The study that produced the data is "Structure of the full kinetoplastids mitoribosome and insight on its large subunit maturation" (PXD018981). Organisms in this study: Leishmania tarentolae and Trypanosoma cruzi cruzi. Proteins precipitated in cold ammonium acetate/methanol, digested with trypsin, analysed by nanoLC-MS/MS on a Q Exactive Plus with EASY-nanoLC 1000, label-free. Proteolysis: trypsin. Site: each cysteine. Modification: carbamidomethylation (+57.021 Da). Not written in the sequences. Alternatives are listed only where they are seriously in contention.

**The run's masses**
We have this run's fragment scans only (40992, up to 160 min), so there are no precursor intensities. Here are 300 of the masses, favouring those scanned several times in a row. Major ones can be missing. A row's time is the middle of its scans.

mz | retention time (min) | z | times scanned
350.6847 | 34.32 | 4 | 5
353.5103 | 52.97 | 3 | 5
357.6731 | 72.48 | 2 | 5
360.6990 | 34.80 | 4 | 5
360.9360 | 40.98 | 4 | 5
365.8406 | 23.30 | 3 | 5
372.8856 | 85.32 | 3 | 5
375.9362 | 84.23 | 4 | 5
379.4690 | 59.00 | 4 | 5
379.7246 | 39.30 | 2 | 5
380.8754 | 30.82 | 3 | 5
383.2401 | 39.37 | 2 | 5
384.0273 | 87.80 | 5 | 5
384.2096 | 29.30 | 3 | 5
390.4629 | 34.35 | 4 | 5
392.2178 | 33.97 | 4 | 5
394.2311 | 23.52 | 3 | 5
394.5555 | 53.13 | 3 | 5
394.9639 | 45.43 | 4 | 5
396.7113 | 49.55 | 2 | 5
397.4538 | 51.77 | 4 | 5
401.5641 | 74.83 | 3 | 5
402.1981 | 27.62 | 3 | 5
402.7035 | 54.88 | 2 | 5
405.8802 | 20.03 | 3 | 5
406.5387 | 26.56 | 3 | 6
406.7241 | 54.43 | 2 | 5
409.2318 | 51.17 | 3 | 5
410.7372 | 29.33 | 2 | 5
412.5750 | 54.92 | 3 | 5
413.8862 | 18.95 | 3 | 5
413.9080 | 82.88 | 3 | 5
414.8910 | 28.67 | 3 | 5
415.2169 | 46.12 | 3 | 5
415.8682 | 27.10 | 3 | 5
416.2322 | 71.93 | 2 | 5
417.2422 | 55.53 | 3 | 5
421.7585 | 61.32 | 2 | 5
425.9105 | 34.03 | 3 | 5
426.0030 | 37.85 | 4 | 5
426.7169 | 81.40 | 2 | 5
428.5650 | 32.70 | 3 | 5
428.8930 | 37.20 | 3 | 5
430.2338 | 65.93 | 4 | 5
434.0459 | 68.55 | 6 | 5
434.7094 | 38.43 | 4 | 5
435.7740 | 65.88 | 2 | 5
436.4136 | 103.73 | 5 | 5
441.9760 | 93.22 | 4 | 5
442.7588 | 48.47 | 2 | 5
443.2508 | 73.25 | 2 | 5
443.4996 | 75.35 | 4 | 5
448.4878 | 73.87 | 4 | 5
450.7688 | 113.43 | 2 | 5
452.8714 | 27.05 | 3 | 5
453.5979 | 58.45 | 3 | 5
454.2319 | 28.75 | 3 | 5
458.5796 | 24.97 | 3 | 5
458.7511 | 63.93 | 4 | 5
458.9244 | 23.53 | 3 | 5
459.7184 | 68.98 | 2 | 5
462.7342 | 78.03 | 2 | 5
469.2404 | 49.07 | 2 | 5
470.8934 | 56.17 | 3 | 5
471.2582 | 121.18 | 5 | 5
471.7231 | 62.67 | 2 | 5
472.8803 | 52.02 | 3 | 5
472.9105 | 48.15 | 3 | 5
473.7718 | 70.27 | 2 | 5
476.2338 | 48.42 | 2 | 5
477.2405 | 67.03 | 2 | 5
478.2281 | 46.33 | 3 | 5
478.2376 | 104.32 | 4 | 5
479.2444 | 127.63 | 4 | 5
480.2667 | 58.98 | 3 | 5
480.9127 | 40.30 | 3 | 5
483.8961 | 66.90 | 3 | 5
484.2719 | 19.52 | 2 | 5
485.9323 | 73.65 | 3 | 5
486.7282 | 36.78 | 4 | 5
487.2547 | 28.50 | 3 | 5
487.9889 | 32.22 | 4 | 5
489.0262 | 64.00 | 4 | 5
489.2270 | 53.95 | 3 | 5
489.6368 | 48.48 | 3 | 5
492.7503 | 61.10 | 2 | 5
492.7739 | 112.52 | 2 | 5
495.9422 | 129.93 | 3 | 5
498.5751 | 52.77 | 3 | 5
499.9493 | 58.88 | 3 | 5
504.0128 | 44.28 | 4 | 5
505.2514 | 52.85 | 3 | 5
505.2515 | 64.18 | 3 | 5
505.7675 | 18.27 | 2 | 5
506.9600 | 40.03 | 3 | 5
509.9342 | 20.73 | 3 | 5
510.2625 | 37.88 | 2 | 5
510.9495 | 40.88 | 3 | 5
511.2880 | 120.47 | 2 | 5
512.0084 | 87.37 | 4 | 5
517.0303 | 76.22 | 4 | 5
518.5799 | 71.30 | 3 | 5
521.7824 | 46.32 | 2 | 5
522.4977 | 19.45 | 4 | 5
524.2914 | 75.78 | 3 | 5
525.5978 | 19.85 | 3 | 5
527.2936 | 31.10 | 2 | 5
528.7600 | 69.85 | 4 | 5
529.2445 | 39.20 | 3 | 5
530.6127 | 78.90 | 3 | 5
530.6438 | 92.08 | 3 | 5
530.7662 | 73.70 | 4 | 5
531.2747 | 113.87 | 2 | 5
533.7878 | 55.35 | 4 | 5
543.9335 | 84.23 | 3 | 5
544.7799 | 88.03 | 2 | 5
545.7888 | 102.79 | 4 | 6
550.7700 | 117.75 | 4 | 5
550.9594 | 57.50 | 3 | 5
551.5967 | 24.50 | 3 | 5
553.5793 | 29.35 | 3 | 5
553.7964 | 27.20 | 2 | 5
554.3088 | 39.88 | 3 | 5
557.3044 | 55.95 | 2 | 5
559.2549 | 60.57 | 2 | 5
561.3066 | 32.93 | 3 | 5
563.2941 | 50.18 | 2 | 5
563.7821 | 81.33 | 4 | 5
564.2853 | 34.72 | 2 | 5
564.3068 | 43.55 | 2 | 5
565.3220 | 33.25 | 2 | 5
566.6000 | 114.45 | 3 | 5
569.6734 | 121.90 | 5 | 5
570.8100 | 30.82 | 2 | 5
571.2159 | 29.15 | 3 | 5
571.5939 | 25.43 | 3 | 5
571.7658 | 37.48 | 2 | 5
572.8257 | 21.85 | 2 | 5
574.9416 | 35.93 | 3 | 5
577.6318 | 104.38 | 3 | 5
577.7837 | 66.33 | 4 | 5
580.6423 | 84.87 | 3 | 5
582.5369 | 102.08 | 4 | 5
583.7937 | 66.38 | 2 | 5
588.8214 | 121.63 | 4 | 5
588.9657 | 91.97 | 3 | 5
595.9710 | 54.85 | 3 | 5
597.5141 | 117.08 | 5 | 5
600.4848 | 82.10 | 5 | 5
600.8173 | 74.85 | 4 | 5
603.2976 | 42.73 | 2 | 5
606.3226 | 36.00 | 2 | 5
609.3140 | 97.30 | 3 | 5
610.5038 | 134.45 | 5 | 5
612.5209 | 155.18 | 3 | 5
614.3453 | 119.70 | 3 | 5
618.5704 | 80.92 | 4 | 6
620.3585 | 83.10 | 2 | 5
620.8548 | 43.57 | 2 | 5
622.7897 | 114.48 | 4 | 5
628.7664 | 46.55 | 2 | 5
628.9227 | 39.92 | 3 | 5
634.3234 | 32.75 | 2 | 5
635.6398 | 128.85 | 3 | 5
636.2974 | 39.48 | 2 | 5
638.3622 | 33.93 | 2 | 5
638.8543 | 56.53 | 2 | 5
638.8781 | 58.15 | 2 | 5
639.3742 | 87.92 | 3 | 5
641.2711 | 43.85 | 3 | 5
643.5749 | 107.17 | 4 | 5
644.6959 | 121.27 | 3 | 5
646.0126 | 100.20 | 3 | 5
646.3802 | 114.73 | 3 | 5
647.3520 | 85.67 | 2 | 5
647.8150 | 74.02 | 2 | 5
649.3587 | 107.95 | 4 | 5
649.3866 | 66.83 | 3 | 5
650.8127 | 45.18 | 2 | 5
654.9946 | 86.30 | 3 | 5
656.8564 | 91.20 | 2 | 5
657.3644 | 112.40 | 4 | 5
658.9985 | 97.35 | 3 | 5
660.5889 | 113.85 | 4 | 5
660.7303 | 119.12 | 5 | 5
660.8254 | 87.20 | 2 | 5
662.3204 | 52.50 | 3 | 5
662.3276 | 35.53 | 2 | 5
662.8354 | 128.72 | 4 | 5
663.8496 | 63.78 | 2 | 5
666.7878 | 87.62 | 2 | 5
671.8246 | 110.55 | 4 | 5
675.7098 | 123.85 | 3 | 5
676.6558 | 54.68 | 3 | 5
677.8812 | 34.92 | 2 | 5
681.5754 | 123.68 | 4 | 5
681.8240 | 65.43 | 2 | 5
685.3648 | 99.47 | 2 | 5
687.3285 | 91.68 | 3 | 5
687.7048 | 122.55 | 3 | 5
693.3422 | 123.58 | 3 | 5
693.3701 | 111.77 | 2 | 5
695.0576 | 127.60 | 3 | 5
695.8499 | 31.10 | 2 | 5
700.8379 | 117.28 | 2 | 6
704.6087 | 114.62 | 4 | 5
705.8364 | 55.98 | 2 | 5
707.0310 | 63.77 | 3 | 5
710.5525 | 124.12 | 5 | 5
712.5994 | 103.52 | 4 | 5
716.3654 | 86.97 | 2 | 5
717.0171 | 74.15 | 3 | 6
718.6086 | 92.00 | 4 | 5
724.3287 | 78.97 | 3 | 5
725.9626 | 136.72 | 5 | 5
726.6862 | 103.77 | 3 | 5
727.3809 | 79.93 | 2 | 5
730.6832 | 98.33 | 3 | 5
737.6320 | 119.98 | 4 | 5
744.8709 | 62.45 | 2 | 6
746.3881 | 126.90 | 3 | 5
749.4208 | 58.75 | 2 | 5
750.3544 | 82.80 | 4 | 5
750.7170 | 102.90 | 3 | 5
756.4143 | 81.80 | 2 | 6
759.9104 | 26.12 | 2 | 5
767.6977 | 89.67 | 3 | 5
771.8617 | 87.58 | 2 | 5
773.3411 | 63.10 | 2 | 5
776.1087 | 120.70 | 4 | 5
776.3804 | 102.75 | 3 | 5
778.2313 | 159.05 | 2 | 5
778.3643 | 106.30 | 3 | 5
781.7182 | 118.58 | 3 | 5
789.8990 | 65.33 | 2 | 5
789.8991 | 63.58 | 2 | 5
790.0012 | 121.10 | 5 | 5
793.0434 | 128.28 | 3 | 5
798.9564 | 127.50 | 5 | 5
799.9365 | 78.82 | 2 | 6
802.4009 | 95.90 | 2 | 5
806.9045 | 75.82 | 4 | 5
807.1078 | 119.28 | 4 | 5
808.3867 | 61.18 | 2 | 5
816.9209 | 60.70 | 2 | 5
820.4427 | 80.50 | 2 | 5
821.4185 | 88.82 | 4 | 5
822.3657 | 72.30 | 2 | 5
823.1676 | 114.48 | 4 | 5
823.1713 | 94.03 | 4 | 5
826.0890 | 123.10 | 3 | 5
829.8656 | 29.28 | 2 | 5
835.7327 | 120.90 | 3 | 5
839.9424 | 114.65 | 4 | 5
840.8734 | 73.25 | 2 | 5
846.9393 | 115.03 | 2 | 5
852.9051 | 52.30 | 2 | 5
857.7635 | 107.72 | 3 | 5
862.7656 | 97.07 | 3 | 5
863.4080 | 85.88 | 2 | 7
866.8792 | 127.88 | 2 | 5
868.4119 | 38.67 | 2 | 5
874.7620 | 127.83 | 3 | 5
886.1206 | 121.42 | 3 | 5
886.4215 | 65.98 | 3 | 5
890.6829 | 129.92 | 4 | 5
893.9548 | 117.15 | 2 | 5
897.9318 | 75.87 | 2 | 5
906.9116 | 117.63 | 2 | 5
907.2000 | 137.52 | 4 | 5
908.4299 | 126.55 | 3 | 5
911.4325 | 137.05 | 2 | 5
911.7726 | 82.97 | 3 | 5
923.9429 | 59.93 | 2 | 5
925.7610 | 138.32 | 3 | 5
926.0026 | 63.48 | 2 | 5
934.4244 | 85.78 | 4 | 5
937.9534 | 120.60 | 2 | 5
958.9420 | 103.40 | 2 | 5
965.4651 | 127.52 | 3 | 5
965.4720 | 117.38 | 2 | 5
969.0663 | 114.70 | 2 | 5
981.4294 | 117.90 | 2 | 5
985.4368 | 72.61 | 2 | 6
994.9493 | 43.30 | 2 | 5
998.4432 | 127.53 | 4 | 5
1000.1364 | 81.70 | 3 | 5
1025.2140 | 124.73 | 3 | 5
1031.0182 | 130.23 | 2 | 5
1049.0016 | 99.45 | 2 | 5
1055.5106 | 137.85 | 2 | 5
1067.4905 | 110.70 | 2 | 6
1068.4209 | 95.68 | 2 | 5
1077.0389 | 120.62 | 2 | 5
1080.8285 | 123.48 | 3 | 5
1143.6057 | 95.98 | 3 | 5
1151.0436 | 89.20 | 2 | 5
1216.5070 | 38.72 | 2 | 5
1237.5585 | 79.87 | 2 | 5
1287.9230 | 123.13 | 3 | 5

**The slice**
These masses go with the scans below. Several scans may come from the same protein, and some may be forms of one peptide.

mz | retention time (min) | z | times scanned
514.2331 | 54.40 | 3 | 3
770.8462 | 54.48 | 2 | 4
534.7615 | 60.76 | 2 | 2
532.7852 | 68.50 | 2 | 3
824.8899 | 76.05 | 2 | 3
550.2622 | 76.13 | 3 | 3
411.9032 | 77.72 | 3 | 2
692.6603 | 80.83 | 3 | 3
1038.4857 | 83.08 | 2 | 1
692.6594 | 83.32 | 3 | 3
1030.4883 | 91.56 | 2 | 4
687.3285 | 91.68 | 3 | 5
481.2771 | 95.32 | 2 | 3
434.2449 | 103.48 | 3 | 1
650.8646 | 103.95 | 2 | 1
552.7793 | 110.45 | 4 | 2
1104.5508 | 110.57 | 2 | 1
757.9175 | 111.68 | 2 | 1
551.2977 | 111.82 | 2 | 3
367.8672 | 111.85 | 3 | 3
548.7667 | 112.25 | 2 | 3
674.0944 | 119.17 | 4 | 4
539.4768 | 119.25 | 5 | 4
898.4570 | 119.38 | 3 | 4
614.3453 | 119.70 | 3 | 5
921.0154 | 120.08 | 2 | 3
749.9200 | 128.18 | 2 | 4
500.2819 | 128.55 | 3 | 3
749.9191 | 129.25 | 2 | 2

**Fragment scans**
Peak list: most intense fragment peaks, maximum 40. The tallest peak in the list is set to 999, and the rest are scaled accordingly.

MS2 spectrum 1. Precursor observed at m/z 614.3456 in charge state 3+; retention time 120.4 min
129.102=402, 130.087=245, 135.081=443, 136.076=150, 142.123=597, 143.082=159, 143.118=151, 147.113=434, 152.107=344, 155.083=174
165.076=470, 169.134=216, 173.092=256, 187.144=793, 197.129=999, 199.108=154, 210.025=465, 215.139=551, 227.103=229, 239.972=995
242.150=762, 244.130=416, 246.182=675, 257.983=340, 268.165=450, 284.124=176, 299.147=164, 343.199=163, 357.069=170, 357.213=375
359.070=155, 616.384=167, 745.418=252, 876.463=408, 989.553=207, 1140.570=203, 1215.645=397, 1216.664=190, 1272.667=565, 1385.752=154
Possible peptides:
1) LTAAVLGPELMEVRDVK | 99%
Source protein: Uncharacterized protein (LtaPh_1612200, A0A640KCQ4)
Fragment annotation: 197.129 is b2-H2O, 187.144 is a2, 242.150 is internal-AAV, 246.182 is y2, 1272.667 is y11, 215.139 is b2, 268.165 is b3-H2O, 147.113 is y1, 244.130 is internal-TAA, 876.463 is y7, 129.102 is y1-H2O, 1215.645 is y10, 357.213 is b4, 173.092 is internal-TA, 745.418 is y6, 130.087 is y1-NH3, 227.103 is internal-PE, 989.553 is y8, 284.124 is internal-GPE, 155.083 is internal-GP, 616.384 is y5, 343.199 is y3-H2O, 143.082 is internal-AA, 1385.752 is y12, 199.108 is internal-PE-CO

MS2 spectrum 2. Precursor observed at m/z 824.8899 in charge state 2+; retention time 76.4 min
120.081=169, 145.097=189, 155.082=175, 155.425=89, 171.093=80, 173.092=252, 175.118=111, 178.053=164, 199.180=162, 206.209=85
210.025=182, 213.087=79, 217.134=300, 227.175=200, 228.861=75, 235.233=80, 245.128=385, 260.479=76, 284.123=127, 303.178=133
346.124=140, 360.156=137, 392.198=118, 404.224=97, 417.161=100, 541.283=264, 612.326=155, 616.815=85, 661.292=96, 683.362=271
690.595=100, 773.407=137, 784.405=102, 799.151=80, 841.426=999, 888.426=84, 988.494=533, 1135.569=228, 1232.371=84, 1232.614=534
Possible peptides:
1) ATEDPFFGTAAHTQR | 99%
Source protein: Uncharacterized protein (LtaPh_1612200, A0A640KCQ4)
Fragment annotation: 841.426 is y8, 1232.614 is y11, 988.494 is y9, 245.128 is internal-PF, 217.134 is internal-PF-CO, 683.362 is y6, 541.283 is y4, 173.092 is b2, 1135.569 is y10, 145.097 is a2, 155.082 is b2-H2O, 120.081 is immonium F, 612.326 is y5, 346.124 is internal-TED, 360.156 is internal-DPF, 303.178 is y2, 284.123 is b3-H2O, 392.198 is internal-PFF, 175.118 is y1, 784.405 is y7, 417.161 is b4, 404.224 is y3, 616.815 is y11²⁺, 213.087 is internal-DP

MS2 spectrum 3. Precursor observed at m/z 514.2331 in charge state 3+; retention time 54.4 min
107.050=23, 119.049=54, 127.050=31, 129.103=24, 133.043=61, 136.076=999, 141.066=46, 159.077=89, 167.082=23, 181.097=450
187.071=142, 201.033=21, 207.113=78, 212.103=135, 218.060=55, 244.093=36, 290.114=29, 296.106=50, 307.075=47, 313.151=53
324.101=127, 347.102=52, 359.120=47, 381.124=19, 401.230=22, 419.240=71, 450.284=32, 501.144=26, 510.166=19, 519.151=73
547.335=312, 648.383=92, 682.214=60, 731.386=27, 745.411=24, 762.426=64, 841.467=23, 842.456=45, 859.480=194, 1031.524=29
Possible peptides:
1) YCGEGDPNTPFRK | 99%
Source protein: Uncharacterized protein (LtaPh_1612200, A0A640KCQ4)
Fragment annotation: 136.076 is immonium Y, 547.335 is y4, 859.480 is y7, 187.071 is internal-GE, 212.103 is internal-PN, 324.101 is b2, 648.383 is y5, 159.077 is internal-GE-CO, 762.426 is y6, 133.043 is immonium C(cam), 682.214 is b6, 218.060 is internal-CG, 313.151 is internal-PNT, 347.102 is internal-CGE, 296.106 is a2, 359.120 is internal-GEGD, 842.456 is y7-NH3, 244.093 is internal-GEG, 450.284 is y3, 1031.524 is y9, 129.103 is y1-H2O, 841.467 is y7-H2O, 401.230 is internal-PFR, 381.124 is b3, 510.166 is b4

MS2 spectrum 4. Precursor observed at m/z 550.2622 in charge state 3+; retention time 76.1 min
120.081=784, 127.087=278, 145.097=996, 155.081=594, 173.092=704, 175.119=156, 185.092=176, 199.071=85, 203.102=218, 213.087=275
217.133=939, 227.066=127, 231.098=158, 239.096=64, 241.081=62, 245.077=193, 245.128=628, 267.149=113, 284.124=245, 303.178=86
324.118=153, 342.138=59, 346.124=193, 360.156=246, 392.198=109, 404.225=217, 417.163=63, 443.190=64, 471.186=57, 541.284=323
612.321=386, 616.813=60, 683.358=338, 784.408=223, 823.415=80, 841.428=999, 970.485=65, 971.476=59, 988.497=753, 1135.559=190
Same neutral mass as scan 2, in a different charge state and at about the same time. The peaks in common include scan 2's y4, y5, y6, y7, y8, y9, y10 and y11²⁺.
Possible peptides:
1) ATEDPFFGTAAHTQR | 99%
Source protein: Uncharacterized protein (LtaPh_1612200, A0A640KCQ4)
Fragment annotation: 841.428 is y8, 145.097 is a2, 217.133 is internal-PF-CO, 120.081 is immonium F, 988.497 is y9, 173.092 is b2, 245.128 is internal-PF, 155.081 is b2-H2O, 612.321 is y5, 683.358 is y6, 541.284 is y4, 213.087 is internal-DP, 360.156 is internal-DPF, 284.124 is b3-H2O, 784.408 is y7, 203.102 is internal-TE-CO, 404.225 is y3, 245.077 is internal-ED, 346.124 is internal-TED, 1135.559 is y10, 185.092 is internal-DP-CO, 231.098 is internal-TE, 175.119 is y1, 227.066 is internal-ED-H2O, 392.198 is internal-PFF, 303.178 is y2, 823.415 is y8-H2O, 970.485 is y9-H2O, 417.163 is b4, 616.813 is y11²⁺, 971.476 is y9-NH3

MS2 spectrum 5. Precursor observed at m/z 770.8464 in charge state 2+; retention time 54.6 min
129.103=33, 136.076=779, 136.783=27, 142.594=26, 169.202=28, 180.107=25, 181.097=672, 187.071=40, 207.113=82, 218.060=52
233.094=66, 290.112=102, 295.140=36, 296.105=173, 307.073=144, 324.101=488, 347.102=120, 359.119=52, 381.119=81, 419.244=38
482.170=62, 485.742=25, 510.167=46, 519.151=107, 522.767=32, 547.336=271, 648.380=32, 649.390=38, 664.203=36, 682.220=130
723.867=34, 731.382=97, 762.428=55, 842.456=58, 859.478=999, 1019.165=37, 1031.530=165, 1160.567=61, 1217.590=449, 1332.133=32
Same neutral mass as scan 3, in a different charge state and at about the same time. Shared peaks include that scan's b3, b4, b6, y4, y5, y6, y7 and y9.
Possible peptides:
1) YCGEGDPNTPFRK | 99%
Source protein: Uncharacterized protein (LtaPh_1612200, A0A640KCQ4)
Fragment annotation: 859.478 is y7, 136.076 is immonium Y, 324.101 is b2, 1217.590 is y11, 547.336 is y4, 296.105 is a2, 1031.530 is y9, 682.220 is b6, 347.102 is internal-CGE, 381.119 is b3, 482.170 is a4, 1160.567 is y10, 842.456 is y7-NH3, 762.428 is y6, 359.119 is internal-GEGD, 218.060 is internal-CG, 510.167 is b4, 187.071 is internal-GE, 664.203 is b6-H2O, 129.103 is y1-H2O, 648.380 is y5

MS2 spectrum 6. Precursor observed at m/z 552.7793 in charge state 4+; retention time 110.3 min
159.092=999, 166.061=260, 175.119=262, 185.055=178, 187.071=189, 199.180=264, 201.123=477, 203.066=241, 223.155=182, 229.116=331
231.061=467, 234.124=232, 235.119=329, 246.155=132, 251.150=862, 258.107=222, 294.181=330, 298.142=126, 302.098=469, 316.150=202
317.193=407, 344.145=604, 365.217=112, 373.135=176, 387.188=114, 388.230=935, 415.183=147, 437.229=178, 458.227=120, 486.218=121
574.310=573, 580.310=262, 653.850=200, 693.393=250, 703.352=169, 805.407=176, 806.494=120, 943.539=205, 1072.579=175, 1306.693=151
Possible peptides:
1) AADDLLDSTPHEHLLTNAFK | 99%
Source protein: Uncharacterized protein (LtaPh_1612200, A0A640KCQ4)
Fragment annotation: 294.181 is y2, 580.310 is y5, 693.393 is y6, 258.107 is b3, 943.539 is y8, 653.850 is y11²⁺, 373.135 is b4, 805.407 is y14²⁺, 1072.579 is y9, 1306.693 is y11, 486.218 is b5, 458.227 is a5, 365.217 is y3
Probable second peptide in the scan: LHWSLYHPGASEQEWAAAR, charge 4, m/z 553.02; its peaks: 175.119 is y1, 246.155 is y2, 251.150 is b2, 317.193 is y3, 388.230 is y4, 437.229 is b3, 574.310 is y5, 703.352 is y6

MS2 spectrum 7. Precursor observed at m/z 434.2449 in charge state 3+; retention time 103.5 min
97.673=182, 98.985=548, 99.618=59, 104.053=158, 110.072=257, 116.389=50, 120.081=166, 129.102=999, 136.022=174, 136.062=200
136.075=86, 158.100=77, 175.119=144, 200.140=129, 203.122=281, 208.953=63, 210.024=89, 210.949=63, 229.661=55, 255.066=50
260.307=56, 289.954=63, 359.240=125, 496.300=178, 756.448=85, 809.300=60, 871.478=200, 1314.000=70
Possible peptides:
1) AKMVDFLHALR | 99%
Source protein: Uncharacterized protein (LtaPh_1612200, A0A640KCQ4)
Fragment annotation: 110.072 is immonium H, 871.478 is y7, 496.300 is y4, 120.081 is immonium F, 104.053 is immonium M, 175.119 is y1, 200.140 is b2, 359.240 is y3, 756.448 is y6

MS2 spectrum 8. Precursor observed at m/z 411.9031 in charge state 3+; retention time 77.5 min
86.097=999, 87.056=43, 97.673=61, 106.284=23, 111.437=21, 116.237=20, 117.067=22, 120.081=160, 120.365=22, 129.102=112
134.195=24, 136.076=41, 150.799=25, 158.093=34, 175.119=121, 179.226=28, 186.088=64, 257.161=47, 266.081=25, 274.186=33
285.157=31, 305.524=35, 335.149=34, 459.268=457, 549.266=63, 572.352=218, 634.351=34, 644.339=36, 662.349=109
Possible peptides:
1) GSKEFLLGQVR | 99%
Source protein: Uncharacterized protein (LtaPh_1612200, A0A640KCQ4)
Fragment annotation: 86.097 is immonium L/I, 459.268 is y4, 572.352 is y5, 120.081 is immonium F, 175.119 is y1, 662.349 is b6, 186.088 is internal-GQ, 549.266 is b5, 257.161 is y2-NH3, 644.339 is b6-H2O, 158.093 is y1-NH3, 634.351 is a6, 274.186 is y2, 285.157 is internal-GQV, 117.067 is a2

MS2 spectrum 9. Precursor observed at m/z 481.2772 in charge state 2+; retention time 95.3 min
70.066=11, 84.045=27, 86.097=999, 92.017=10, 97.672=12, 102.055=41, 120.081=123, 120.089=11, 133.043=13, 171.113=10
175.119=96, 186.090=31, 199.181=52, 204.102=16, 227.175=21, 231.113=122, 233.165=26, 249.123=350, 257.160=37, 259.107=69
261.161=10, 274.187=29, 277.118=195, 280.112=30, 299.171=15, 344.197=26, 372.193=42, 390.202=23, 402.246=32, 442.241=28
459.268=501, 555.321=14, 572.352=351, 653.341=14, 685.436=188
Relative to scan 8, the neutral mass is about 272.15 Da lighter. The peaks in common include that scan's y1, y2, y4 and y5. Shifted by that mass: scan 8's b5 to 277.118 (b2 here), b6 to 390.202 (b3 here).
Possible peptides:
1) EFLLGQVR | 99%
Source protein: Uncharacterized protein (LtaPh_1612200, A0A640KCQ4)
Fragment annotation: 86.097 is immonium L/I, 459.268 is y4, 572.352 is y5, 249.123 is a2, 277.118 is b2, 685.436 is y6, 120.081 is immonium F, 175.119 is y1, 259.107 is b2-H2O, 199.181 is internal-LL-CO, 372.193 is b3-H2O, 102.055 is a1, 257.160 is y2-NH3, 402.246 is y3, 274.187 is y2, 442.241 is y4-NH3, 84.045 is immonium E-H2O, 233.165 is internal-FL-CO, 390.202 is b3, 227.175 is internal-LL, 299.171 is internal-LGQ, 555.321 is y5-NH3, 261.161 is internal-FL, 171.113 is internal-LG

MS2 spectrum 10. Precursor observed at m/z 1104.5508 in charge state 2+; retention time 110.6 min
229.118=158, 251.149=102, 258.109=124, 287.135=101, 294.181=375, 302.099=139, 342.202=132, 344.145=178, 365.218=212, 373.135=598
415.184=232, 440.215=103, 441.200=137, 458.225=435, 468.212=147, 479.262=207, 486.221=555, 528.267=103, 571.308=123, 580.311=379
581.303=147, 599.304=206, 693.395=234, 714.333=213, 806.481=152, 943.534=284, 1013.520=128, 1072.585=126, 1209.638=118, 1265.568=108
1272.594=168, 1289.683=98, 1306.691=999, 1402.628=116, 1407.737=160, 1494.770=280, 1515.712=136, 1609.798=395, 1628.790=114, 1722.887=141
Same neutral mass as scan 6, at another charge and at about the same time. The peaks in common include that scan's b5, y2, y3, y5, y6, y8, y9 and y11.
Possible peptides:
1) AADDLLDSTPHEHLLTNAFK | 99%
Source protein: Uncharacterized protein (LtaPh_1612200, A0A640KCQ4)
Fragment annotation: 1306.691 is y11, 373.135 is b4, 486.221 is b5, 458.225 is a5, 1609.798 is y14, 580.311 is y5, 294.181 is y2, 943.534 is y8, 1494.770 is y13, 693.395 is y6, 415.184 is internal-ADDL, 714.333 is b7, 365.218 is y3, 479.262 is y4, 599.304 is b6, 344.145 is internal-DDL, 1407.737 is y12, 229.118 is internal-DL, 806.481 is y7, 468.212 is b5-H2O, 1722.887 is y15, 302.099 is internal-ADD, 1515.712 is b14, 342.202 is internal-DLL, 1072.585 is y9, 258.109 is b3, 571.308 is a6, 1209.638 is y10, 1402.628 is b13, 1628.790 is b15, 1265.568 is b12, 251.149 is internal-HL, 287.135 is internal-TNA

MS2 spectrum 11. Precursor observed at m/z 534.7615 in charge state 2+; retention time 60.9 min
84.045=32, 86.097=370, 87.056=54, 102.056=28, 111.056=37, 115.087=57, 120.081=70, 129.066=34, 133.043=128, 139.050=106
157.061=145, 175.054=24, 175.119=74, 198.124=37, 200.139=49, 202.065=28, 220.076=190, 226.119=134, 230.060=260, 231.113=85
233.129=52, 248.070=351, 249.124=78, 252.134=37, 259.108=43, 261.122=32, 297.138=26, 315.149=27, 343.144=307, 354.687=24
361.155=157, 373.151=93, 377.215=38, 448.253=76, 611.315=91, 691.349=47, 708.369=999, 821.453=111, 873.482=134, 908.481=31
Possible peptides:
1) CSLPYATTR | 99%
Source protein: Uncharacterized protein (LtaPh_1612200, A0A640KCQ4)
Fragment annotation: 708.369 is y6, 86.097 is immonium L/I, 248.070 is b2, 343.144 is b3-H2O, 230.060 is b2-H2O, 220.076 is a2, 361.155 is b3, 133.043 is a1, 821.453 is y7, 611.315 is y5, 448.253 is y4, 175.119 is y1, 233.129 is internal-PY-CO, 691.349 is y6-NH3, 377.215 is y3, 261.122 is internal-PY, 908.481 is y8, 354.687 is y6²⁺

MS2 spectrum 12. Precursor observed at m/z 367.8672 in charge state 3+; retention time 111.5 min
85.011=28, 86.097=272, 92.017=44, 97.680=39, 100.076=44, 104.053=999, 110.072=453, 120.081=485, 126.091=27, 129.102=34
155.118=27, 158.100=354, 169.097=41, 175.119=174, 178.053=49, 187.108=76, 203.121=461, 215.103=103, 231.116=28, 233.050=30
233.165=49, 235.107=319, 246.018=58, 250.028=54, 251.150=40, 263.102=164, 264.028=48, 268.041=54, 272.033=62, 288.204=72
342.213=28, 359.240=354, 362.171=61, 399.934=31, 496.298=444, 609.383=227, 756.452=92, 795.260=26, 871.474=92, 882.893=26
Relative to scan 7, this peptide measures about 199.13 Da lighter. Shared peaks include scan 7's y1, y3, y4, y6 and y7.
Possible peptides:
1) MVDFLHALR | 99%
Source protein: Uncharacterized protein (LtaPh_1612200, A0A640KCQ4)
Fragment annotation: 104.053 is immonium M, 120.081 is immonium F, 203.121 is a2, 110.072 is immonium H, 496.298 is y4, 359.240 is y3, 235.107 is internal-DF-CO, 86.097 is immonium L/I, 609.383 is y5, 175.119 is y1, 263.102 is internal-DF, 215.103 is internal-VD, 871.474 is y7, 756.452 is y6, 187.108 is internal-VD-CO, 288.204 is y2, 362.171 is internal-VDF, 251.150 is internal-LH, 231.116 is b2, 342.213 is y3-NH3

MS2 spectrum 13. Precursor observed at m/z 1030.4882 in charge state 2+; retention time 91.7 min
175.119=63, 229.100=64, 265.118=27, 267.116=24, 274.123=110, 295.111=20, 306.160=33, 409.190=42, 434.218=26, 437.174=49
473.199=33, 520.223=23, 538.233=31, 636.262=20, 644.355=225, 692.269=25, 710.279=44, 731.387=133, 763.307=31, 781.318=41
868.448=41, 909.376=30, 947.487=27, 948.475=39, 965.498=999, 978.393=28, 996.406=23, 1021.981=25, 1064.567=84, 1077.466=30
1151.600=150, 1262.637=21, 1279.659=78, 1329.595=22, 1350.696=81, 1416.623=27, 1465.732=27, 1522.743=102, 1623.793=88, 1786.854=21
Possible peptides:
1) AAMYTGDAQSVPHSPLQMR | 99%
Source protein: Uncharacterized protein (LtaPh_1612200, A0A640KCQ4)
Fragment annotation: 965.498 is y8, 644.355 is y5, 1151.600 is y10, 731.387 is y6, 274.123 is b3, 1522.743 is y14, 1623.793 is y15, 1064.567 is y9, 1350.696 is y12, 1279.659 is y11, 175.119 is y1, 710.279 is b7, 868.448 is y7, 781.318 is b8, 948.475 is y8-NH3, 306.160 is y2, 763.307 is b8-H2O, 538.233 is b5, 909.376 is b9, 1077.466 is b11-H2O, 978.393 is b10-H2O, 1465.732 is y13, 265.118 is internal-YT, 1416.623 is b14, 947.487 is y8-H2O, 434.218 is y3, 692.269 is b7-H2O, 1021.981 is precursor-NH3²⁺, 267.116 is internal-MY-CO, 520.223 is b5-H2O, 996.406 is b10, 1329.595 is b13, 1262.637 is y11-NH3, 1786.854 is y16, 295.111 is internal-MY

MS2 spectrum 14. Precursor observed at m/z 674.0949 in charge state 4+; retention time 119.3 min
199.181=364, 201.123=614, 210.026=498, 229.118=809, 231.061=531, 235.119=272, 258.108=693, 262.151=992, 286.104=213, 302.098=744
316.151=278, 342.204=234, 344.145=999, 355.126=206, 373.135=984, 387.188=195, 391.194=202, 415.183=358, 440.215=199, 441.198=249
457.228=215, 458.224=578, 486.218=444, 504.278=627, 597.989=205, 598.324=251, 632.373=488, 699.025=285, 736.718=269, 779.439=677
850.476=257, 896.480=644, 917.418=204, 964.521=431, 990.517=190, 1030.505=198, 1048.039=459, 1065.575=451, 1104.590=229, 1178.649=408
Relative to scan 6, the neutral mass is about 485.26 Da heavier. The peaks in common include that scan's b3, b4 and b5. Moved by the same mass, divided by the ion's charge: scan 6's y2 to 779.439 (y6 here), y3 to 850.476 (y7 here), y5 to 1065.575 (y9 here), y6 to 1178.649 (y10 here), y11²⁺ to 896.480 (y15²⁺ here).
Possible peptides:
1) AADDLLDSTPHEHLLTNAFKLESR | 99%
Source protein: Uncharacterized protein (LtaPh_1612200, A0A640KCQ4)
Fragment annotation: 344.145 is internal-DDL, 262.151 is y2, 373.135 is b4, 229.118 is internal-DL, 302.098 is internal-ADD, 258.108 is b3, 779.439 is y6, 896.480 is y15²⁺, 504.278 is y4, 201.123 is internal-DL-CO, 458.224 is a5, 231.061 is internal-DD, 632.373 is y5, 1048.039 is y18²⁺, 1065.575 is y9, 486.218 is b5, 964.521 is y8, 1178.649 is y10, 415.183 is internal-ADDL, 699.025 is y18³⁺, 316.151 is internal-LDS, 235.119 is internal-PH, 736.718 is y19³⁺, 850.476 is y7, 598.324 is y15³⁺ isotope, 342.204 is internal-DLL, 457.228 is internal-DDLL, 355.126 is b4-H2O, 597.989 is y15³⁺, 391.194 is y3, 990.517 is y17²⁺

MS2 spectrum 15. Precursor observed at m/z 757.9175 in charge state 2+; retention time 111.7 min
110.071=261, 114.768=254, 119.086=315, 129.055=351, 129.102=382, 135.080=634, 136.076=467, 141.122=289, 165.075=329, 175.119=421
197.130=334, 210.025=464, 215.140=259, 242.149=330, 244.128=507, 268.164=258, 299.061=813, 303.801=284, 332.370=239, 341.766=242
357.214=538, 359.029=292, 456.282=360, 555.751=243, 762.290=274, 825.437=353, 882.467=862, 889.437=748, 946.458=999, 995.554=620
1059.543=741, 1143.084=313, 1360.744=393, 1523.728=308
Against scan 1, this peptide measures about 326.19 Da lighter. Recurring here: that scan's b2 and b4. Moved by the same mass: scan 1's y10 to 889.437 (y7 here), y11 to 946.458 (y8 here), y12 to 1059.543 (y9 here).
Possible peptides:
1) LTAAVLGPELM(ox)EVR | 90%
Source protein: Uncharacterized protein (LtaPh_1612200, A0A640KCQ4)
Fragment annotation: 946.458 is y8, 882.467 is y8-CH4SO, 889.437 is y7, 1059.543 is y9, 995.554 is y9-CH4SO, 357.214 is b4, 244.128 is internal-TAA, 175.119 is y1, 456.282 is b5, 197.130 is b2-H2O, 242.149 is internal-AAV, 215.140 is b2, 268.164 is b3-H2O

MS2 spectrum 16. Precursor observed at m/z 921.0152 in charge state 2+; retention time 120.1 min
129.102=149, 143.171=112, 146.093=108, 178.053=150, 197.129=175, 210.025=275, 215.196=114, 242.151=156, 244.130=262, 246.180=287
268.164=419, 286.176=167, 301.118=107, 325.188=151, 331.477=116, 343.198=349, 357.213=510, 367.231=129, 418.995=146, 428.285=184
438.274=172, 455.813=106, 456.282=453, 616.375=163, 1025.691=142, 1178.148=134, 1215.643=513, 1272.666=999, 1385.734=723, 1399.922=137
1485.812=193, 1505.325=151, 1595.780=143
Same neutral mass as scan 1, in a different charge state and at about the same time. Recurring here: scan 1's b4, y2, y5, y10, y11 and y12.
Possible peptides:
1) LTAAVLGPELMEVRDVK | 90%
Source protein: Uncharacterized protein (LtaPh_1612200, A0A640KCQ4)
Fragment annotation: 1272.666 is y11, 1385.734 is y12, 1215.643 is y10, 357.213 is b4, 456.282 is b5, 268.164 is b3-H2O, 343.198 is y3-H2O, 246.180 is y2, 244.130 is internal-TAA, 428.285 is a5, 197.129 is b2-H2O, 438.274 is b5-H2O, 286.176 is b3, 616.375 is y5, 242.151 is internal-AAV, 129.102 is y1-H2O, 367.231 is internal-VLGP

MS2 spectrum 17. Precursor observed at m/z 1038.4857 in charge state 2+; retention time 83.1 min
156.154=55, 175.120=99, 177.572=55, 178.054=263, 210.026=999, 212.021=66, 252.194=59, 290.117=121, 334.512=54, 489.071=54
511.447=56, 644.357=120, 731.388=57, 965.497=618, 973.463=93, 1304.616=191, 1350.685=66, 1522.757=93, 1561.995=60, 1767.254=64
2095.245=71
Compared with scan 13, this peptide measures about 15.99 Da heavier. The peaks in common include that scan's y1, y5, y6, y8, y12 and y14. Moved by the same mass: that scan's b3 to 290.117.
Possible peptides:
1) AAM(ox)YTGDAQSVPHSPLQMR | 90%
Source protein: Uncharacterized protein (LtaPh_1612200, A0A640KCQ4)
Fragment annotation: 965.497 is y8, 290.117 is b3, 644.357 is y5, 175.120 is y1, 1522.757 is y14, 1350.685 is y12, 731.388 is y6

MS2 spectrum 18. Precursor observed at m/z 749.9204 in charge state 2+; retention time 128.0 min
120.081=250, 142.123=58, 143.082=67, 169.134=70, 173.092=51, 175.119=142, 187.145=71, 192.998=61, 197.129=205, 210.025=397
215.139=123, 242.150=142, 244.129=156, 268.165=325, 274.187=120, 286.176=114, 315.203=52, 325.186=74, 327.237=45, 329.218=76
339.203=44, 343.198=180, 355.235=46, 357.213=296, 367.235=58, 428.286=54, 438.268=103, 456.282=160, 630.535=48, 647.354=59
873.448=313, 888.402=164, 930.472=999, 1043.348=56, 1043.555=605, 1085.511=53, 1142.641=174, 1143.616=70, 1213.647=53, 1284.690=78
Relative to scan 15, the neutral mass is about 15.99 Da lighter. Shared peaks include that scan's b2, b4, b5 and y1. Moved by the same mass: scan 15's y7 to 873.448, y8 to 930.472, y9 to 1043.555.
Possible peptides:
1) LTAAVLGPELMEVR | 99%
Source protein: Uncharacterized protein (LtaPh_1612200, A0A640KCQ4)
Fragment annotation: 930.472 is y8, 1043.555 is y9, 268.165 is b3-H2O, 873.448 is y7, 357.213 is b4, 197.129 is b2-H2O, 343.198 is internal-TAAV, 456.282 is b5, 244.129 is internal-TAA, 175.119 is y1, 242.150 is internal-AAV, 215.139 is b2, 274.187 is y2, 286.176 is b3, 438.268 is b5-H2O, 1284.690 is y12, 329.218 is a4, 187.145 is a2, 143.082 is internal-AA, 647.354 is y5, 367.235 is internal-VLGP, 428.286 is a5, 173.092 is internal-TA, 355.235 is internal-AAVL, 339.203 is b4-H2O

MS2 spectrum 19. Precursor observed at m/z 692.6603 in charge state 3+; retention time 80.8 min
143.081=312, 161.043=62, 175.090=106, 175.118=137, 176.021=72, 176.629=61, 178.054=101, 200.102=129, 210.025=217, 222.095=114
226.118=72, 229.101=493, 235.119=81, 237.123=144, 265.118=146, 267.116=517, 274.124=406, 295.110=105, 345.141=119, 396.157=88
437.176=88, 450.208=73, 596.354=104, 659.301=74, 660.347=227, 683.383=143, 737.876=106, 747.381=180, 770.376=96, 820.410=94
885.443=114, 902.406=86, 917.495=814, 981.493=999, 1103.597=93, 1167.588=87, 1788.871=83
Against scan 13, the neutral mass is about 16.00 Da heavier. Recurring here: scan 13's b3 and y1. Moved by the same mass: scan 13's y3 to 450.208, y5 to 660.347, y6 to 747.381, y8 to 981.493, y10 to 1167.588.
Possible peptides:
1) AAMYTGDAQSVPHSPLQM(ox)R | 99%
Source protein: Uncharacterized protein (LtaPh_1612200, A0A640KCQ4)
Fragment annotation: 981.493 is y8, 917.495 is y8-CH4SO, 274.124 is b3, 143.081 is b2, 660.347 is y5, 747.381 is y6, 683.383 is y6-CH4SO, 175.118 is y1, 345.141 is internal-TGDA, 596.354 is y5-CH4SO, 1103.597 is y10-CH4SO, 396.157 is internal-MYT, 1167.588 is y10, 450.208 is y3

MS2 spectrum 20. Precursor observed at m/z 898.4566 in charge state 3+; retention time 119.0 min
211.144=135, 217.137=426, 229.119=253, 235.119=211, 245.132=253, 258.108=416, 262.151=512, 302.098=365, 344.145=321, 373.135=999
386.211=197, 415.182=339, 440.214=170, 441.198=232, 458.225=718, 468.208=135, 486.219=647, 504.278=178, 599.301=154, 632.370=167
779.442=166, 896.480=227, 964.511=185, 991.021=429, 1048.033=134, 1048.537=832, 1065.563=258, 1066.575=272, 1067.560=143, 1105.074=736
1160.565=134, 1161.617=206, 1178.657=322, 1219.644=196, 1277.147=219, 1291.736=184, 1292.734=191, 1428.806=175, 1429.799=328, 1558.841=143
Same neutral mass as scan 14, in a different charge state and at about the same time. Recurring here: scan 14's y4, y5, y6, y8, y9, y10, y15²⁺ and y18²⁺.
Possible peptides:
1) AADDLLDSTPHEHLLTNAFKLESR | 99%
Source protein: Uncharacterized protein (LtaPh_1612200, A0A640KCQ4)
Fragment annotation: 373.135 is b4, 1048.537 is y9-NH3, 458.225 is a5, 486.219 is b5, 262.151 is y2, 258.108 is b3, 302.098 is internal-ADD, 415.182 is internal-ADDL, 1178.657 is y10, 344.145 is internal-DDL, 1066.575 is y9 isotope, 1065.563 is y9, 229.119 is internal-DL, 896.480 is y15²⁺, 235.119 is internal-PH, 1161.617 is y10-NH3, 1292.734 is y11 isotope, 964.511 is y8, 1291.736 is y11, 504.278 is y4, 1428.806 is y12, 632.370 is y5, 779.442 is y6, 599.301 is b6, 468.208 is b5-H2O, 1048.033 is y18²⁺

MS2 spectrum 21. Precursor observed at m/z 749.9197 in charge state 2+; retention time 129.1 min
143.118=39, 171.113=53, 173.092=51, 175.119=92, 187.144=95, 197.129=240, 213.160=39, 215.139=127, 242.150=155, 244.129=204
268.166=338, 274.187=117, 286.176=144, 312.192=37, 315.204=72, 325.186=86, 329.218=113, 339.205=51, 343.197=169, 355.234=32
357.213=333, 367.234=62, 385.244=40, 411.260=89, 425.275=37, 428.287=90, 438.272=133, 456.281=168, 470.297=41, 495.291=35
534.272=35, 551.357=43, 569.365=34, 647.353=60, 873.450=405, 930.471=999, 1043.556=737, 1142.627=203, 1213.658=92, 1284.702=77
Same precursor as scan 18. Recurring here: that scan's b5, y1, y2, y5, y7, y8, y9 and y12.
Possible peptides:
1) LTAAVLGPELMEVR | 99%
Source protein: Uncharacterized protein (LtaPh_1612200, A0A640KCQ4)
Fragment annotation: 930.471 is y8, 1043.556 is y9, 873.450 is y7, 268.166 is b3-H2O, 357.213 is b4, 197.129 is b2-H2O, 244.129 is internal-TAA, 1142.627 is y10, 343.197 is internal-TAAV, 456.281 is b5, 242.150 is internal-AAV, 286.176 is b3, 438.272 is b5-H2O, 215.139 is b2, 274.187 is y2, 329.218 is a4, 187.144 is a2, 1213.658 is y11, 175.119 is y1, 428.287 is a5, 1284.702 is y12, 367.234 is internal-VLGP, 647.353 is y5, 171.113 is internal-AV, 173.092 is internal-TA, 339.205 is b4-H2O, 551.357 is b6-H2O, 143.118 is internal-AV-CO, 213.160 is internal-VL, 534.272 is y4, 569.365 is b6, 355.234 is internal-AAVL

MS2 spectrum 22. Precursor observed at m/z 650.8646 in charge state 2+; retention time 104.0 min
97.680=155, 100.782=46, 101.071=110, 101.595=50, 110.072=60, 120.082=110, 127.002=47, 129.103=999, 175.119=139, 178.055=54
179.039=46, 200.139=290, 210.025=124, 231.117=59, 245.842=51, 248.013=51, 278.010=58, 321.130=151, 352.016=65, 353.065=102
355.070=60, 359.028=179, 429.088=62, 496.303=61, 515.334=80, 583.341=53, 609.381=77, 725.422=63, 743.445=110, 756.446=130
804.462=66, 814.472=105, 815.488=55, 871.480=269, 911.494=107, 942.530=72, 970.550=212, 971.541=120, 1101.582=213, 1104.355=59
Same neutral mass as scan 7, at another charge and at about the same time. The peaks in common include that scan's b2, y1, y4, y6 and y7.
Possible peptides:
1) AKMVDFLHALR | 99%
Source protein: Uncharacterized protein (LtaPh_1612200, A0A640KCQ4)
Fragment annotation: 200.139 is b2, 871.480 is y7, 1101.582 is y9, 970.550 is y8, 175.119 is y1, 756.446 is y6, 120.082 is immonium F, 609.381 is y5, 496.303 is y4, 110.072 is immonium H

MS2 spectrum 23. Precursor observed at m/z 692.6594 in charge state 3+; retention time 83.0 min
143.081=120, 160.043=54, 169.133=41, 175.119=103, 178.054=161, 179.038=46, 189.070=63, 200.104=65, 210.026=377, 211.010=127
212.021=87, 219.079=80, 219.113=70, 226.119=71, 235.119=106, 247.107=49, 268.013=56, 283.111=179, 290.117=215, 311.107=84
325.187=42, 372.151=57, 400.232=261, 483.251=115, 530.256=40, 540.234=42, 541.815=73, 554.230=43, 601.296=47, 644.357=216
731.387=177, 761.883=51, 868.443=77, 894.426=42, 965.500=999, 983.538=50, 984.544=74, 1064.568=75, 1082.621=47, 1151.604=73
Same neutral mass as scan 17, at another charge and at about the same time. Shared peaks include that scan's b3, y1, y5, y6 and y8.
Possible peptides:
1) AAM(ox)YTGDAQSVPHSPLQMR | 99%
Source protein: Uncharacterized protein (LtaPh_1612200, A0A640KCQ4)
Fragment annotation: 965.500 is y8, 644.357 is y5, 290.117 is b3, 283.111 is internal-M(ox)Y-CO, 731.387 is y6, 143.081 is b2, 483.251 is y8²⁺, 235.119 is internal-PH, 175.119 is y1, 311.107 is internal-M(ox)Y, 219.079 is internal-AM(ox), 868.443 is y7, 1064.568 is y9, 1151.604 is y10, 226.119 is b3-CH4SO, 200.104 is internal-AQ, 372.151 is internal-GDAQ, 761.883 is y14²⁺, 554.230 is b5

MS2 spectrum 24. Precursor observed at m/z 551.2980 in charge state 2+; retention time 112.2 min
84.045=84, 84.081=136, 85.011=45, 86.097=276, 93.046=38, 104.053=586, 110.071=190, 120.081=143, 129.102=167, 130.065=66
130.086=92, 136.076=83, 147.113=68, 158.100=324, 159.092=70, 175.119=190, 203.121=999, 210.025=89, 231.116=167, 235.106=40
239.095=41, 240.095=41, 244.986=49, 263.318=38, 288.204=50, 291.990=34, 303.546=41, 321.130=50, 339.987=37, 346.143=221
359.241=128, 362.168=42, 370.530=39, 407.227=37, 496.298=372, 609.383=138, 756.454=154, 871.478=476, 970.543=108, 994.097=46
The same neutral mass as scan 12, in a different charge state. The peaks in common include scan 12's b2, y1, y2, y3, y4, y5, y6 and y7.
Possible peptides:
1) MVDFLHALR | 99%
Source protein: Uncharacterized protein (LtaPh_1612200, A0A640KCQ4)
Fragment annotation: 203.121 is a2, 104.053 is immonium M, 871.478 is y7, 496.298 is y4, 86.097 is immonium L/I, 346.143 is b3, 110.071 is immonium H, 175.119 is y1, 231.116 is b2, 756.454 is y6, 120.081 is immonium F, 609.383 is y5, 359.241 is y3, 970.543 is y8, 288.204 is y2

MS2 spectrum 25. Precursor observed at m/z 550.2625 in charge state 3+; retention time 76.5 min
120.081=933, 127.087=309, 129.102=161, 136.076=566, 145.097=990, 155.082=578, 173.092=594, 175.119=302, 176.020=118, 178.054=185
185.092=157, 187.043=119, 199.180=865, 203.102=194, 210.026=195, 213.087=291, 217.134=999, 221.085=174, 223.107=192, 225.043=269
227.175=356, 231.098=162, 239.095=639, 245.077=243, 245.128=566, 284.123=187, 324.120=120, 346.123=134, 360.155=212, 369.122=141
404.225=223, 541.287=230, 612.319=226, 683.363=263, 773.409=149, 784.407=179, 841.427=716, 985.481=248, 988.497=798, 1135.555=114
The same neutral mass as scan 2, in a different charge state and at about the same time. Shared peaks include scan 2's y3, y4, y5, y6, y7, y8, y9 and y10.
Possible peptides:
1) ATEDPFFGTAAHTQR | 99%
Source protein: Uncharacterized protein (LtaPh_1612200, A0A640KCQ4)
Fragment annotation: 217.134 is internal-PF-CO, 145.097 is a2, 120.081 is immonium F, 988.497 is y9, 841.427 is y8, 173.092 is b2, 155.082 is b2-H2O, 245.128 is internal-PF, 175.119 is y1, 213.087 is internal-DP, 683.363 is y6, 245.077 is internal-ED, 541.287 is y4, 612.319 is y5, 404.225 is y3, 360.155 is internal-DPF, 203.102 is internal-TE-CO, 284.123 is b3-H2O, 784.407 is y7, 231.098 is internal-TE, 185.092 is internal-DP-CO, 346.123 is internal-TED, 1135.555 is y10

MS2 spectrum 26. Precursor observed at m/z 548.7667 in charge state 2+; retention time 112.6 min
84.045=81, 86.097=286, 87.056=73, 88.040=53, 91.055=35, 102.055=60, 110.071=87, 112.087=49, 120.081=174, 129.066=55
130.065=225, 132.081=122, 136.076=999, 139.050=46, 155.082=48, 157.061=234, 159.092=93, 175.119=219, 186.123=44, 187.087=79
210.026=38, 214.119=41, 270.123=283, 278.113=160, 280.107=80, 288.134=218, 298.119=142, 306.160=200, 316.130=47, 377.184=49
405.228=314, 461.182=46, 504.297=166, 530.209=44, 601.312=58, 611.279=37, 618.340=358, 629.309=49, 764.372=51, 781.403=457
Possible peptides:
1) EWYNVVMR | 99%
Source protein: Uncharacterized protein (LtaPh_1612200, A0A640KCQ4)
Fragment annotation: 136.076 is immonium Y, 781.403 is y6, 618.340 is y5, 405.228 is y3, 175.119 is y1, 288.134 is a2, 306.160 is y2, 504.297 is y4, 278.113 is internal-YN, 298.119 is b2-H2O, 159.092 is immonium W, 84.045 is immonium E-H2O, 87.056 is immonium N, 102.055 is a1, 601.312 is y5-NH3, 764.372 is y6-NH3, 377.184 is internal-YNV, 112.087 is immonium R-NH3, 316.130 is b2, 461.182 is b3-H2O, 186.123 is internal-NV-CO, 214.119 is internal-NV

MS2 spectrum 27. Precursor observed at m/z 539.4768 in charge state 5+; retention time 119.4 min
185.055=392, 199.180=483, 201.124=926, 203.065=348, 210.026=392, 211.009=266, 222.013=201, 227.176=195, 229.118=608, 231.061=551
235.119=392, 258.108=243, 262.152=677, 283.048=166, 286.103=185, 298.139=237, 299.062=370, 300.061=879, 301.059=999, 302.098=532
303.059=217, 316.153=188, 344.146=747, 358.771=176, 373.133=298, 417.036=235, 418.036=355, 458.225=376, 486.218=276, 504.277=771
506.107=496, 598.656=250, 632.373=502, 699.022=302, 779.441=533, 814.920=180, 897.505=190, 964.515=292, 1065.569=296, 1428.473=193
Same neutral mass as scan 20, in a different charge state and at about the same time. Shared peaks include that scan's b4, b5, y2, y4, y5, y6, y8 and y9.
Possible peptides:
1) AADDLLDSTPHEHLLTNAFKLESR | 90%
Source protein: Uncharacterized protein (LtaPh_1612200, A0A640KCQ4)
Fragment annotation: 504.277 is y4, 344.146 is internal-DDL, 262.152 is y2, 779.441 is y6, 302.098 is internal-ADD, 632.373 is y5, 458.225 is a5, 699.022 is y18³⁺, 373.133 is b4, 1065.569 is y9, 964.515 is y8, 486.218 is b5, 258.108 is b3

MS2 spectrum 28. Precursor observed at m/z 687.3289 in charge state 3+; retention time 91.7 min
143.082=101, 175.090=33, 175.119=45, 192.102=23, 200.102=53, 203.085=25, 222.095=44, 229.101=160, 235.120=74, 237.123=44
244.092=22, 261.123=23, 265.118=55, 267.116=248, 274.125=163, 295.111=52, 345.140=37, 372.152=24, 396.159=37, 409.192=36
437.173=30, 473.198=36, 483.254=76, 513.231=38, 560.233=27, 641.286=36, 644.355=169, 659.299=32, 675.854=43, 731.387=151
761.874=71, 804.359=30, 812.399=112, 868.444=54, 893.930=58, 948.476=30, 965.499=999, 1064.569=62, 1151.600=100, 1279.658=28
Same neutral mass as scan 13, at another charge and at about the same time. Shared peaks include scan 13's y1, y5, y6, y7, y8, y9, y10 and y11.
Possible peptides:
1) AAMYTGDAQSVPHSPLQMR | 99%
Source protein: Uncharacterized protein (LtaPh_1612200, A0A640KCQ4)
Fragment annotation: 965.499 is y8, 267.116 is internal-MY-CO, 644.355 is y5, 274.125 is b3, 731.387 is y6, 812.399 is y15²⁺, 143.082 is b2, 1151.600 is y10, 483.254 is y8²⁺, 235.120 is internal-PH, 761.874 is y14²⁺, 1064.569 is y9, 893.930 is y16²⁺, 265.118 is internal-YT, 868.444 is y7, 200.102 is internal-AQ, 295.111 is internal-MY, 175.119 is y1, 237.123 is internal-YT-CO, 675.854 is y12²⁺, 396.159 is internal-MYT, 345.140 is internal-TGDA, 175.090 is internal-AM-CO, 948.476 is y8-NH3, 1279.658 is y11, 203.085 is internal-AM, 372.152 is internal-GDAQ, 244.092 is internal-GDA

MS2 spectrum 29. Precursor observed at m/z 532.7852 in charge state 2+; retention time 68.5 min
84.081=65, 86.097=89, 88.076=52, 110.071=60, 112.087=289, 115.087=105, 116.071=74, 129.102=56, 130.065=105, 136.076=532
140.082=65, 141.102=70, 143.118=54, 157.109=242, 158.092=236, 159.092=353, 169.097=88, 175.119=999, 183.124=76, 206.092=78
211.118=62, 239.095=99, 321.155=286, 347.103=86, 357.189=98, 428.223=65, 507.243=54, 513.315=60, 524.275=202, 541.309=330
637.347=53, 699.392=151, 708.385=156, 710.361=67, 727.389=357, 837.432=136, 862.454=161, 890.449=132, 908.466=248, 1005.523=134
Possible peptides:
1) RAEALWYR | 99%
Source protein: Uncharacterized protein (LtaPh_1612200, A0A640KCQ4)
Fragment annotation: 175.119 is y1, 136.076 is immonium Y, 727.389 is b6, 159.092 is immonium W, 541.309 is b5, 112.087 is immonium R-NH3, 321.155 is y2-NH3, 908.466 is y7, 157.109 is y1-H2O, 158.092 is y1-NH3, 524.275 is precursor-NH3²⁺, 862.454 is a7, 708.385 is y5, 699.392 is a6, 837.432 is y6, 890.449 is b7, 357.189 is b3, 86.097 is immonium L/I, 710.361 is b6-NH3, 428.223 is b4, 211.118 is b2-NH3, 513.315 is a5, 637.347 is y4

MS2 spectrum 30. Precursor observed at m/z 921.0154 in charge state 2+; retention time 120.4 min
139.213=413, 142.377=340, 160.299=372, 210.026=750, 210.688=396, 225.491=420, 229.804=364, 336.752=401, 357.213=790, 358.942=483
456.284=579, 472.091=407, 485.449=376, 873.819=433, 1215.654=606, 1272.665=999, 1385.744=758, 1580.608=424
The same precursor as scan 16 and at about the same time. Recurring here: scan 16's b4, b5, y10, y11 and y12.
Possible peptides:
1) LTAAVLGPELMEVRDVK | 90%
Source protein: Uncharacterized protein (LtaPh_1612200, A0A640KCQ4)
Fragment annotation: 1272.665 is y11, 357.213 is b4, 1385.744 is y12, 1215.654 is y10, 456.284 is b5

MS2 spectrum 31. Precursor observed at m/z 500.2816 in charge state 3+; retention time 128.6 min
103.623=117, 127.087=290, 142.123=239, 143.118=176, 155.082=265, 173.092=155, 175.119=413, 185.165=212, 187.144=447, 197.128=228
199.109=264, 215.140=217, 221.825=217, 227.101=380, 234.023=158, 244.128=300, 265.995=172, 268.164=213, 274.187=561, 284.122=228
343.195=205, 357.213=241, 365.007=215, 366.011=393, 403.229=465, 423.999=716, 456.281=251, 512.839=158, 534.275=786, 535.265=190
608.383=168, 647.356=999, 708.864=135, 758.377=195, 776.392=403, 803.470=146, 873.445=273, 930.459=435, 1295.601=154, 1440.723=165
The same neutral mass as scan 21, in a different charge state. Recurring here: scan 21's b4, b5, y1, y2, y4, y5, y7 and y8.
Possible peptides:
1) LTAAVLGPELMEVR | 99%
Source protein: Uncharacterized protein (LtaPh_1612200, A0A640KCQ4)
Fragment annotation: 647.356 is y5, 534.275 is y4, 274.187 is y2, 403.229 is y3, 187.144 is a2, 930.459 is y8, 175.119 is y1, 776.392 is y6, 227.101 is internal-PE, 244.128 is internal-TAA, 127.087 is internal-GP-CO, 873.445 is y7, 155.082 is internal-GP, 199.109 is internal-PE-CO, 456.281 is b5, 357.213 is b4, 197.128 is b2-H2O, 284.122 is internal-GPE, 215.140 is b2, 268.164 is b3-H2O, 343.195 is internal-TAAV, 758.377 is y6-H2O, 608.383 is b7-H2O, 173.092 is internal-TA

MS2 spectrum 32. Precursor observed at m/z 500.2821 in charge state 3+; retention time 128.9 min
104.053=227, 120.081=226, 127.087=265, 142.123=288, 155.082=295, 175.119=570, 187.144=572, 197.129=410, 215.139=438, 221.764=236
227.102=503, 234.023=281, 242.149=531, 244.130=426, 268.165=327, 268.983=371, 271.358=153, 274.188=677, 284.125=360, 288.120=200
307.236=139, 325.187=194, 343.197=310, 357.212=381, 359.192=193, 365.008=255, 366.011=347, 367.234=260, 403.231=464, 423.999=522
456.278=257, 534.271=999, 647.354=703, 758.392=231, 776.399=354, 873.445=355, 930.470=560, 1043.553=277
The same neutral mass as scan 21, at another charge and at about the same time. Recurring here: that scan's b5, y1, y2, y4, y5, y7, y8 and y9.
Possible peptides:
1) LTAAVLGPELMEVR | 99%
Source protein: Uncharacterized protein (LtaPh_1612200, A0A640KCQ4)
Fragment annotation: 534.271 is y4, 647.354 is y5, 274.188 is y2, 187.144 is a2, 175.119 is y1, 930.470 is y8, 242.149 is internal-AAV, 227.102 is internal-PE, 403.231 is y3, 215.139 is b2, 244.130 is internal-TAA, 197.129 is b2-H2O, 357.212 is b4, 284.125 is internal-GPE, 873.445 is y7, 776.399 is y6, 268.165 is b3-H2O, 343.197 is internal-TAAV, 155.082 is internal-GP, 1043.553 is y9, 127.087 is internal-GP-CO, 367.234 is internal-VLGP, 456.278 is b5, 758.392 is y6-H2O, 104.053 is immonium M

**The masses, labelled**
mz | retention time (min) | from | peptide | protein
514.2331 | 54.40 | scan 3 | YCGEGDPNTPFRK | Uncharacterized protein (A0A640KCQ4)
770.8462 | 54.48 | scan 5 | YCGEGDPNTPFRK | Uncharacterized protein (A0A640KCQ4)
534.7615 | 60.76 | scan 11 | CSLPYATTR | Uncharacterized protein (A0A640KCQ4)
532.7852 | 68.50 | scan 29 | RAEALWYR | Uncharacterized protein (A0A640KCQ4)
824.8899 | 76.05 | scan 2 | ATEDPFFGTAAHTQR | Uncharacterized protein (A0A640KCQ4)
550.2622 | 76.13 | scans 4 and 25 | ATEDPFFGTAAHTQR | Uncharacterized protein (A0A640KCQ4)
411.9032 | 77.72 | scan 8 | GSKEFLLGQVR | Uncharacterized protein (A0A640KCQ4)
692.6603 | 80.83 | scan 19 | AAMYTGDAQSVPHSPLQM(ox)R | Uncharacterized protein (A0A640KCQ4)
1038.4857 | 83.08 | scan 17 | AAM(ox)YTGDAQSVPHSPLQMR | Uncharacterized protein (A0A640KCQ4)
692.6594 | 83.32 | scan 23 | AAM(ox)YTGDAQSVPHSPLQMR | Uncharacterized protein (A0A640KCQ4)
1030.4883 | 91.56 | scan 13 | AAMYTGDAQSVPHSPLQMR | Uncharacterized protein (A0A640KCQ4)
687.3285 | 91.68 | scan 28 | AAMYTGDAQSVPHSPLQMR | Uncharacterized protein (A0A640KCQ4)
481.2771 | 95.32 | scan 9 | EFLLGQVR | Uncharacterized protein (A0A640KCQ4)
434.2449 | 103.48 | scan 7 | AKMVDFLHALR | Uncharacterized protein (A0A640KCQ4)
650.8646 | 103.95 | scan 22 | AKMVDFLHALR | Uncharacterized protein (A0A640KCQ4)
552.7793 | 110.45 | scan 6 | AADDLLDSTPHEHLLTNAFK | Uncharacterized protein (A0A640KCQ4)
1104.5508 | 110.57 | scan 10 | AADDLLDSTPHEHLLTNAFK | Uncharacterized protein (A0A640KCQ4)
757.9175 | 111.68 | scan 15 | LTAAVLGPELM(ox)EVR | Uncharacterized protein (A0A640KCQ4)
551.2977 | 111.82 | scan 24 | MVDFLHALR | Uncharacterized protein (A0A640KCQ4)
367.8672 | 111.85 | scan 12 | MVDFLHALR | Uncharacterized protein (A0A640KCQ4)
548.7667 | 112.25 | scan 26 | EWYNVVMR | Uncharacterized protein (A0A640KCQ4)
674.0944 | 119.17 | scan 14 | AADDLLDSTPHEHLLTNAFKLESR | Uncharacterized protein (A0A640KCQ4)
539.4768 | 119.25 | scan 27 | AADDLLDSTPHEHLLTNAFKLESR | Uncharacterized protein (A0A640KCQ4)
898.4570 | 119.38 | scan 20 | AADDLLDSTPHEHLLTNAFKLESR | Uncharacterized protein (A0A640KCQ4)
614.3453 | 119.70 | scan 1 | LTAAVLGPELMEVRDVK | Uncharacterized protein (A0A640KCQ4)
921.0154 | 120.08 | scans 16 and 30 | LTAAVLGPELMEVRDVK | Uncharacterized protein (A0A640KCQ4)
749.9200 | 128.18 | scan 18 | LTAAVLGPELMEVR | Uncharacterized protein (A0A640KCQ4)
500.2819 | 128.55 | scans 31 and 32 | LTAAVLGPELMEVR | Uncharacterized protein (A0A640KCQ4)
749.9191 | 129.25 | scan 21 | LTAAVLGPELMEVR | Uncharacterized protein (A0A640KCQ4)

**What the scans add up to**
- Scans 1, 2, 3, 4, 5, 6, 7, 8, 9, 10, 11, 12, 13, 14, 15, 16, 17, 18, 19, 20, 21, 22, 23, 24, 25, 26, 27, 28, 29, 30, 31 and 32: 14 peptides of Uncharacterized protein (LtaPh_1612200, A0A640KCQ4). These scans cover residues 204-220, 313-334, 348-378, 394-415 and 423-465 of its 1813 residues.